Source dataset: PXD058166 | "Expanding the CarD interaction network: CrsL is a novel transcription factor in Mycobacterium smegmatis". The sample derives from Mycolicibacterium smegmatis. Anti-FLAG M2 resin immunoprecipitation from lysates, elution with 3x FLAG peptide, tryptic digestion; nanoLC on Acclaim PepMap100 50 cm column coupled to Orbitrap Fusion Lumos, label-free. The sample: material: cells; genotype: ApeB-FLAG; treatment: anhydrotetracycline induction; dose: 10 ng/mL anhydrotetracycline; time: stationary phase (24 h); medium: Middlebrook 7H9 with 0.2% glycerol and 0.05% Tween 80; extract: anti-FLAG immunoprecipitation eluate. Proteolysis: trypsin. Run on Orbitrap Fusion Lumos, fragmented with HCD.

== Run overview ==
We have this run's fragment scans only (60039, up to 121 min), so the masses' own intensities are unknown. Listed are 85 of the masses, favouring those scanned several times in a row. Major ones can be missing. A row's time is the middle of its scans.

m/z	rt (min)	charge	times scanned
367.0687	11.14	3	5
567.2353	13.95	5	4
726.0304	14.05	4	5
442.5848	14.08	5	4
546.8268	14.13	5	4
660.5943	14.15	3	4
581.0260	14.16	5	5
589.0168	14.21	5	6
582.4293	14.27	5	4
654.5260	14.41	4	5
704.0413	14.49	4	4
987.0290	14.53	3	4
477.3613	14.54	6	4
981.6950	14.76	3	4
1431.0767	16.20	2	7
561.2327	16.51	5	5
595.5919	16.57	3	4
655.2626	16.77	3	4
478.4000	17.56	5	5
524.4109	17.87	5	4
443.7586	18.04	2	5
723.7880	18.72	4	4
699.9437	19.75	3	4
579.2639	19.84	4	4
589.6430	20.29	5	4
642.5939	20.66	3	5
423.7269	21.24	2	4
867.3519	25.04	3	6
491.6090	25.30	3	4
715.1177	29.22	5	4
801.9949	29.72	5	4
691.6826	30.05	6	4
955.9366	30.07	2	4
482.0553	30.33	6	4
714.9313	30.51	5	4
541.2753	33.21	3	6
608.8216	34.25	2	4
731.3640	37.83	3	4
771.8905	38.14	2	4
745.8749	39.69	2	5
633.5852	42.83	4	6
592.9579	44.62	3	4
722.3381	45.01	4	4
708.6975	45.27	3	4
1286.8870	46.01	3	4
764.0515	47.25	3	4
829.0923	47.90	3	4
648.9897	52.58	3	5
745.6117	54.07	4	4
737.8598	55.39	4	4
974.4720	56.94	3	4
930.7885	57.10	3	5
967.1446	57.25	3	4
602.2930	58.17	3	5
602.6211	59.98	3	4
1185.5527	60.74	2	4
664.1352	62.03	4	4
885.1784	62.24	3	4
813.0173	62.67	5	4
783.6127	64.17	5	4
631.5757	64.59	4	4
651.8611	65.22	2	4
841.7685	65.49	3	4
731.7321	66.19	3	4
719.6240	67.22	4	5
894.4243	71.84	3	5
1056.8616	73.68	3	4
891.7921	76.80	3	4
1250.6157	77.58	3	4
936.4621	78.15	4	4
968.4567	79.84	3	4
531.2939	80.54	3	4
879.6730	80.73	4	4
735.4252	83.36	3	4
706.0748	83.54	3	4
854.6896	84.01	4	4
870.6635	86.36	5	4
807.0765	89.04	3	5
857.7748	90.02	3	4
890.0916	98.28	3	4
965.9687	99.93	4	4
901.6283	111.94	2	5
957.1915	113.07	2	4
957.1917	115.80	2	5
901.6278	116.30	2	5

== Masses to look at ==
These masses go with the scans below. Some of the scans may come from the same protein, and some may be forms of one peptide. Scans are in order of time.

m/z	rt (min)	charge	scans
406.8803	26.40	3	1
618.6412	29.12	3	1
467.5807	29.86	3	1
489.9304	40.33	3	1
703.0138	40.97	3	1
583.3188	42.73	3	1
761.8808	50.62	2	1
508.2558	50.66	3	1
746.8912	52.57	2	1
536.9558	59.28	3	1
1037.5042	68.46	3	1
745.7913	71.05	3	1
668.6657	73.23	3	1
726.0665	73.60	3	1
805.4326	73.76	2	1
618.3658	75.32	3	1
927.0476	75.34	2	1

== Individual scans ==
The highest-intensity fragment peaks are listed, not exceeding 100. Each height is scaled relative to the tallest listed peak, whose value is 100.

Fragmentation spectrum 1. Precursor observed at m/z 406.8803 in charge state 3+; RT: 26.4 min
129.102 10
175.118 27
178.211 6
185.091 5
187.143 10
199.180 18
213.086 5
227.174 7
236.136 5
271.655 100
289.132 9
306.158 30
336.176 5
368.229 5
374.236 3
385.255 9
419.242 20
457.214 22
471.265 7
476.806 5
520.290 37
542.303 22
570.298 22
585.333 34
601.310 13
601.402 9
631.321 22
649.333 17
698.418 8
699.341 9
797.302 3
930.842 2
Candidates:
  AGRDGIETLMR [99%]
Peak identities: 520.290 y4, 306.158 y2, 175.118 y1, 542.303 a6, 631.321 y5-18, 570.298 b6, 457.214 b5, 419.242 y3, 649.333 y5, 289.132 y2-17, 699.341 b7

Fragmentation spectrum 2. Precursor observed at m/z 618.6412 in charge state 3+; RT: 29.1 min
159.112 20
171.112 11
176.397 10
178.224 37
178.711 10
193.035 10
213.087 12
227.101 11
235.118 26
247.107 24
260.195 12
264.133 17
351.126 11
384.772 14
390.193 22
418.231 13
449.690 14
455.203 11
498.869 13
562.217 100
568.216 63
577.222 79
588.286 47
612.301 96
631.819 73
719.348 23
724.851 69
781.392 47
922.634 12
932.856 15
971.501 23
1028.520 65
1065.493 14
Candidates:
  QYLGEPHGPLVEDEAAK as its M+1 isotope [90%]
Peak identities: 612.301 precursor-18^3+, 631.819 y12^2+, 724.851 y14^2+, 1028.520 y10, 781.392 y15^2+, 971.501 y9, 264.133 a2, 418.231 y4

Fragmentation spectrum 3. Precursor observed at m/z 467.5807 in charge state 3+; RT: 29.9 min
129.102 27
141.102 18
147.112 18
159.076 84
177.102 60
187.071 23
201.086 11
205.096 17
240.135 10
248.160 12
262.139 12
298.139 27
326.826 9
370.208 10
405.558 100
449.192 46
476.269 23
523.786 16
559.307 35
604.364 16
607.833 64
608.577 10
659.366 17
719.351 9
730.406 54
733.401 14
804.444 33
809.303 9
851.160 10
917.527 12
Candidates:
  DAPAEIAEKDLTK [99%]
Peak identities: 405.558 y11^3+, 159.076 a2, 607.833 y11^2+, 559.307 y10^2+, 804.444 y7, 129.102 y1-18, 298.139 internal PAE, 187.071 b2, 476.269 y4, 147.112 y1, 604.364 y5, 523.786 y9^2+, 733.401 y6, 917.527 y8, 248.160 y2, 201.086 internal AE, 240.135 internal APA

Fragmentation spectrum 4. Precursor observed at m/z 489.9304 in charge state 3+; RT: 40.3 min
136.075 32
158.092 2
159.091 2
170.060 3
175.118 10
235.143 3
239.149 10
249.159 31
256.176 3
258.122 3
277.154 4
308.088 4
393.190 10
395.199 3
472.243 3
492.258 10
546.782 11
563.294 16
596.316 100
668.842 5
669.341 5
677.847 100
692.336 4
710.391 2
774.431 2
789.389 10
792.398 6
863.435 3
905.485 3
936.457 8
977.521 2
Candidates:
  IYVRFPEAVSMR [99%]
Peak identities: 596.316 y10^2+, 677.847 y11^2+, 136.075 immonium Y, 249.159 a2, 563.294 y5, 546.782 y9^2+, 789.389 y7, 492.258 y4, 175.118 y1, 393.190 y3, 936.457 y8, 669.341 y11-17^2+, 668.842 y11-18^2+, 692.336 y6, 277.154 b2, 256.176 internal VR, 905.485 b7, 395.199 y7^2+, 158.092 y1-17

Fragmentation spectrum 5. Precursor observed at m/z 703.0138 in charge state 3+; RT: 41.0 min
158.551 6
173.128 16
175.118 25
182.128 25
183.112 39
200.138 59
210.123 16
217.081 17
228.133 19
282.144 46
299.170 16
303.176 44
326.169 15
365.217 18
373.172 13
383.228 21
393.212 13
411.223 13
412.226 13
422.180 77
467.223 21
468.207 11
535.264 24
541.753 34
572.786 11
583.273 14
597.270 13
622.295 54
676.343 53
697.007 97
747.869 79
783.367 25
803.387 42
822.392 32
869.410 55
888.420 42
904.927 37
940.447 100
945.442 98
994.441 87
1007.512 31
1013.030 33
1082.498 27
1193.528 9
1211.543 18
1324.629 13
Candidates:
  QVAADQGLLEHGPDLMEQR [99%]
Peak identities: 940.447 y17^2+, 945.442 y8, 697.007 precursor-18^3+, 747.869 y13^2+, 200.138 a2, 869.410 y15^2+, 676.343 y5, 282.144 b3-17, 303.176 y2, 888.420 y7, 803.387 y14-17^2+, 904.927 y16^2+, 541.753 y9^2+, 1007.512 b10-18, 1082.498 y9, 175.118 y1, 467.223 b5-18, 228.133 b2, 1211.543 y10, 299.170 b3, 210.123 b2-18, 326.169 internal PDL, 597.270 y10-18^2+, 1324.629 y11, 572.786 b11-18^2+, 468.207 b5-17, 1193.528 y10-18

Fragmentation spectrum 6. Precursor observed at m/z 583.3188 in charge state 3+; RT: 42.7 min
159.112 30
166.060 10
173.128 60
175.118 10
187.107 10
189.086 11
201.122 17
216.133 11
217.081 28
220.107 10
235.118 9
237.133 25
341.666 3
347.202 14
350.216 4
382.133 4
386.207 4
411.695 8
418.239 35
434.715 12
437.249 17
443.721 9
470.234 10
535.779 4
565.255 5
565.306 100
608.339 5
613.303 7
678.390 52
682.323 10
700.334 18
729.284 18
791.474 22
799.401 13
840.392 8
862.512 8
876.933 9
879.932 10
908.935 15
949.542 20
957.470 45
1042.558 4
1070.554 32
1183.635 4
Candidates:
  VRNNESVSALLFATAR [99%]
Peak identities: 565.306 y5, 678.390 y6, 957.470 b9, 418.239 y4, 1070.554 b10, 159.112 internal SV-28, 217.081 internal ES, 791.474 y7, 949.542 y9, 700.334 b6, 347.202 y3, 799.401 b7, 434.715 b8-18^2+, 189.086 internal ES-28, 682.323 b6-18, 175.118 y1, 187.107 internal SV, 470.234 b9-18^2+, 443.721 b8^2+, 862.512 y8, 613.303 b5, 535.779 b10^2+, 1183.635 b11, 1042.558 a10, 341.666 b6-18^2+

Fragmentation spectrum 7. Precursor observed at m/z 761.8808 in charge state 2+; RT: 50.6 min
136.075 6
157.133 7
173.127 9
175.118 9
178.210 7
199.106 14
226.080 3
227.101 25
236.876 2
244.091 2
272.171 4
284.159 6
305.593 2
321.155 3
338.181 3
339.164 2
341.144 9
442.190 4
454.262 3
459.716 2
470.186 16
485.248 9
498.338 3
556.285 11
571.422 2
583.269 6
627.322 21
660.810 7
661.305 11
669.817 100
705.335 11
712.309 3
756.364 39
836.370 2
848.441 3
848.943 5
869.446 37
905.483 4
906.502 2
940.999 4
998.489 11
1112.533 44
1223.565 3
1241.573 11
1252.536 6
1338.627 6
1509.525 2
Candidates:
  IAPENELEAAFYR [99%]
Peak identities: 669.817 y11^2+, 1112.533 y9, 756.364 y6, 869.446 y7, 227.101 internal PE, 627.322 y5, 470.186 internal PENE, 199.106 internal PE-28, 556.285 y4, 1241.573 y10, 661.305 y11-17^2+, 998.489 y8, 705.335 y12^2+, 485.248 y3, 341.144 internal PEN, 175.118 y1, 660.810 y11-18^2+, 157.133 a2, 136.075 immonium Y, 583.269 internal PENEL, 1338.627 y11, 1223.565 y10-18, 712.309 internal PENELE, 338.181 y2, 226.080 internal EN-18, 321.155 y2-17, 244.091 internal EN

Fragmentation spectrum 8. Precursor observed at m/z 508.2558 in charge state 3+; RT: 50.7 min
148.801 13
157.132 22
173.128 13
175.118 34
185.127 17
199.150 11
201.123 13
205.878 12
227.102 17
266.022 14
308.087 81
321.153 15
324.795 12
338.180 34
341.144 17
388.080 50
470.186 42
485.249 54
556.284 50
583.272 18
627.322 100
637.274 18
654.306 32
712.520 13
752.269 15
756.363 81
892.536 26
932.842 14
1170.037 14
Same neutral mass as scan 7, in a different charge state and at about the same time. Shared peaks include that scan's y1, y2, y3, y4, y5 and y6.
Candidates:
  IAPENELEAAFYR [99%]
Peak identities: 627.322 y5, 756.363 y6, 485.249 y3, 556.284 y4, 470.186 internal PENE, 175.118 y1, 338.180 y2, 654.306 b6, 157.132 a2, 637.274 b6-17, 583.272 internal PENEL, 185.127 b2, 227.102 internal PE, 341.144 internal PEN, 321.153 y2-17

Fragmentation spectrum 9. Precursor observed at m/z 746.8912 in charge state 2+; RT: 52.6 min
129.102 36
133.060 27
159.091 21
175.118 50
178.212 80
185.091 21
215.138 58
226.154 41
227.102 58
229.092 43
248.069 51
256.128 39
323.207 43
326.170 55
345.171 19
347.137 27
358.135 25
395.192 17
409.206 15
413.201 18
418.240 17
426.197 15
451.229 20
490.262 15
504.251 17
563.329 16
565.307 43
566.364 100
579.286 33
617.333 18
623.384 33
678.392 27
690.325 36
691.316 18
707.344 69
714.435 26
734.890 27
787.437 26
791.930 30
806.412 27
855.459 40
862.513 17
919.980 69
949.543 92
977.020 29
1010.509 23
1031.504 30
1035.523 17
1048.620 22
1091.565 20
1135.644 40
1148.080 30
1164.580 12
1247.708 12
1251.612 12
Against scan 6, the neutral mass is about 255.17 Da lighter. Recurring here: scan 6's y1, y4, y5, y6, y8 and y9. Shifted by that mass: that scan's b5 to 358.135 (b3 here).
Candidates:
  NNESVSALLFATAR [99%]
Peak identities: 949.543 y9, 175.118 y1, 229.092 b2, 565.307 y5, 1135.644 y11, 678.392 y6, 358.135 b3, 1048.620 y10, 418.240 y4, 862.513 y8
Another precursor seems to contribute: SC(cam)VVINHVTPGKPNVDVEDLVQQFER/4 at m/z 745.63, with 248.069 b2, 347.137 b3, 451.229 y3, 579.286 y4, 707.344 y5, 806.412 y6, 1010.509 b9, 1164.580 b11

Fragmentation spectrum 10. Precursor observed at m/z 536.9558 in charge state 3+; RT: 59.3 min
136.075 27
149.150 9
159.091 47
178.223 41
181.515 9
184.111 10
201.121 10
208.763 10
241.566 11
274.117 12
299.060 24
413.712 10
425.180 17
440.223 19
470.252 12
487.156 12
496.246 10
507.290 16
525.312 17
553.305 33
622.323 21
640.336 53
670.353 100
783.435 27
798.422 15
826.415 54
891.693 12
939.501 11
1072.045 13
Candidates:
  RPEGLSWLYNFVK [99%]
Peak identities: 670.353 y5, 826.415 b7, 640.336 b6, 159.091 immonium W, 553.305 b5, 136.075 immonium Y, 783.435 y6, 622.323 b6-18, 440.223 b4, 525.312 a5, 425.180 internal YNF, 507.290 y4, 798.422 a7, 274.117 internal SW, 470.252 b8^2+, 939.501 b8, 201.121 internal LS, 413.712 b7^2+

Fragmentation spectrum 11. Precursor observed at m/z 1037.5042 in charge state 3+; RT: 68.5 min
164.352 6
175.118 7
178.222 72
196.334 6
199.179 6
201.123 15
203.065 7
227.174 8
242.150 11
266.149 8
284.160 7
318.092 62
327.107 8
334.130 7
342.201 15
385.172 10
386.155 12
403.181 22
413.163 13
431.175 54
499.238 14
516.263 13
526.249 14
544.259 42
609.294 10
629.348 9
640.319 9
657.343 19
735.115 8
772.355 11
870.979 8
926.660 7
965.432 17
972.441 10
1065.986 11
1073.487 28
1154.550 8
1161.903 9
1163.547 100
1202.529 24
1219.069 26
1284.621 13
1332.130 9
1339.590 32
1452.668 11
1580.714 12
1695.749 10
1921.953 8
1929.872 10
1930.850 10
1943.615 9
Candidates:
  SDDILLQPVSISFDQLHETAEYAEYAR [99%]
Peak identities: 1163.547 y20^2+, 318.092 b3, 431.175 b4, 544.259 b5, 1339.590 y11, 1073.487 y9, 1219.069 y21-17^2+, 1202.529 y10, 403.181 a4, 657.343 b6, 965.432 y16^2+, 201.123 internal SI, 342.201 internal DIL, 526.249 b5-18, 516.263 a5, 413.163 b4-18, 1580.714 y13, 772.355 y6, 1452.668 y12, 242.150 internal LQ, 1695.749 y14, 972.441 y8, 609.294 y5, 1929.872 y16, 629.348 a6, 227.174 internal IL, 1154.550 y20-18^2+, 266.149 internal PVS-18, 203.065 b2, 284.160 internal PVS, 175.118 y1, 199.179 internal IL-28

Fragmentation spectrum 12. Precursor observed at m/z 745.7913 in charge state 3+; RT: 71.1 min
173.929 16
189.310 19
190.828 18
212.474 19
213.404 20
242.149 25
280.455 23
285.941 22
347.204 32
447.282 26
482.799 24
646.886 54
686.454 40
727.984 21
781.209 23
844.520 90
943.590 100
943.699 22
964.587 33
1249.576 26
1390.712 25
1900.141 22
Candidates:
  ILRVTPVNATNLVSALLLTAR [90%]
Peak identities: 943.590 y9, 844.520 y8, 646.886 b12^2+, 686.454 y6, 964.587 b9, 347.204 y3, 447.282 b8^2+, 482.799 b9^2+

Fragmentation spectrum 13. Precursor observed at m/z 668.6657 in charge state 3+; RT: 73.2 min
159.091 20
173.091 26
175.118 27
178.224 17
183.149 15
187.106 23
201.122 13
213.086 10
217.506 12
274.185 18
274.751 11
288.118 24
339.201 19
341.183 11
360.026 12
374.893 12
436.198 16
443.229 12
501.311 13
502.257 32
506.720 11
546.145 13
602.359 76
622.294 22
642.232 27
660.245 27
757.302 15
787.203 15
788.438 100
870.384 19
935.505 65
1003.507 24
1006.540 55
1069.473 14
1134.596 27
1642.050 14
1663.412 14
Candidates:
  TADAEGDPLQAFWTQVVR [99%]
Peak identities: 788.438 y6, 602.359 y5, 935.505 y7, 1006.540 y8, 175.118 y1, 642.232 b7-18, 660.245 b7, 1134.596 y9, 173.091 b2, 288.118 b3, 159.091 immonium W, 870.384 b9, 339.201 internal PLQ, 274.185 y2, 757.302 b8, 1069.473 b11, 501.311 y4, 213.086 internal DP

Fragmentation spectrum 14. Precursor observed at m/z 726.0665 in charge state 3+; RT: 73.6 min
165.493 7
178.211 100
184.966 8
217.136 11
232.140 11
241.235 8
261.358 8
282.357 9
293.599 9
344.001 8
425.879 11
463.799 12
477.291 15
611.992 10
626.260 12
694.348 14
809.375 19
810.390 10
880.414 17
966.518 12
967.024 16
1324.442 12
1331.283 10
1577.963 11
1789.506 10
Candidates:
  MLPPKLGLLAYVADAYLDGR [90%]
Peak identities: 809.375 y7, 880.414 y8, 967.024 y18^2+ isotope, 694.348 y6, 966.518 y18^2+, 217.136 a2, 232.140 y2

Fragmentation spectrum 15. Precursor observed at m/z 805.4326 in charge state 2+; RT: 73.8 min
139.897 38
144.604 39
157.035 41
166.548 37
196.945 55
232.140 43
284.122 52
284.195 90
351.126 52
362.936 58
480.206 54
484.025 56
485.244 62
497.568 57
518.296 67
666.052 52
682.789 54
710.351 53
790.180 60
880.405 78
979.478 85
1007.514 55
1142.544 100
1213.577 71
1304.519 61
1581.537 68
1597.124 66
Candidates:
  LGLLAYVADAYLDGR [90%]
Peak identities: 1142.544 y10, 284.195 b3, 979.478 y9, 880.405 y8, 1213.577 y11, 232.140 y2

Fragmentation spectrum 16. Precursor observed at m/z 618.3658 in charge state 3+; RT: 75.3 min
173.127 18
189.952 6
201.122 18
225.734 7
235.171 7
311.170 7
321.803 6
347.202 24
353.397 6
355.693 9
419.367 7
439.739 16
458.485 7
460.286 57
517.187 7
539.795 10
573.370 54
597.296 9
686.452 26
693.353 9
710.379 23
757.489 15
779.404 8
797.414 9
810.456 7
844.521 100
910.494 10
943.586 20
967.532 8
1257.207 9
Relative to scan 12, the neutral mass is about 382.28 Da lighter. Shared peaks include that scan's y3, y6, y8 and y9.
Candidates:
  VTPVNATNLVSALLLTAR [99%]
Peak identities: 844.521 y8, 460.286 y4, 573.370 y5, 686.452 y6, 347.202 y3, 943.586 y9, 173.127 a2, 201.122 b2, 757.489 y7, 910.494 b9, 597.296 internal PVNATN, 797.414 b8, 779.404 b8-18, 311.170 internal PVN

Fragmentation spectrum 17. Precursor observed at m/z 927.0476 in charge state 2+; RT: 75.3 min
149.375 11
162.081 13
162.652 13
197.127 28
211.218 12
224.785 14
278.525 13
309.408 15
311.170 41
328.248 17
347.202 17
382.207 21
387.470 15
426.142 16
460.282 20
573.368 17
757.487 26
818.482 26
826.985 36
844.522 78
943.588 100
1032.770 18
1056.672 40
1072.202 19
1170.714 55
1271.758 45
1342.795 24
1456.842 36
Same neutral mass as scan 16, at another charge and at about the same time. Recurring here: scan 16's y3, y4, y5, y7, y8 and y9.
Candidates:
  VTPVNATNLVSALLLTAR [99%]
Peak identities: 943.588 y9, 844.522 y8, 1170.714 y11, 1271.758 y12, 311.170 internal PVN, 1056.672 y10, 826.985 y16^2+, 1456.842 y14, 197.127 internal PV, 757.487 y7, 1342.795 y13, 382.207 internal PVNA, 460.282 y4, 573.368 y5, 347.202 y3

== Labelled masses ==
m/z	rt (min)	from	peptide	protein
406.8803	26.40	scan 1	AGRDGIETLMR	Acyltransferase plsB1 (I7FQL6)
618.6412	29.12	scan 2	QYLGEPHGPLVEDEAAK as its M+1 isotope	Acyltransferase plsB1 (I7FQL6)
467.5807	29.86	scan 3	DAPAEIAEKDLTK	Acyltransferase plsB1 (I7FQL6)
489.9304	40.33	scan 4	IYVRFPEAVSMR	Acyltransferase plsB1 (I7FQL6)
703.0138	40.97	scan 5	QVAADQGLLEHGPDLMEQR	Acyltransferase plsB1 (I7FQL6)
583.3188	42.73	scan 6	VRNNESVSALLFATAR	Acyltransferase plsB1 (I7FQL6)
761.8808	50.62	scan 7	IAPENELEAAFYR	Acyltransferase plsB1 (I7FQL6)
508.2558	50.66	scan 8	IAPENELEAAFYR	Acyltransferase plsB1 (I7FQL6)
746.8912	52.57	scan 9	NNESVSALLFATAR	Acyltransferase plsB1 (I7FQL6)
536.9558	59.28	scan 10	RPEGLSWLYNFVK	Acyltransferase plsB1 (I7FQL6)
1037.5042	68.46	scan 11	SDDILLQPVSISFDQLHETAEYAEYAR	Acyltransferase plsB1 (I7FQL6)
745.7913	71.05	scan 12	ILRVTPVNATNLVSALLLTAR	Acyltransferase plsB1 (I7FQL6)
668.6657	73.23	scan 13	TADAEGDPLQAFWTQVVR	Acyltransferase plsB1 (I7FQL6)
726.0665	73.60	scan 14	MLPPKLGLLAYVADAYLDGR	Acyltransferase plsB1 (I7FQL6)
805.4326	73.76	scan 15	LGLLAYVADAYLDGR	Acyltransferase plsB1 (I7FQL6)
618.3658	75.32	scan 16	VTPVNATNLVSALLLTAR	Acyltransferase plsB1 (I7FQL6)
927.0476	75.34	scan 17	VTPVNATNLVSALLLTAR	Acyltransferase plsB1 (I7FQL6)

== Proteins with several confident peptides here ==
- Scans 1, 2, 3, 4, 5, 6, 7, 8, 9, 10, 11, 12, 13, 14, 15, 16 and 17: 15 peptides of Acyltransferase plsB1 (MSMEI_4586, I7FQL6). These scans cover residues 357-403, 408-420, 430-458, 473-493, 559-571, 594-611, 648-658, 685-697 and 712-746 of its 786 residues.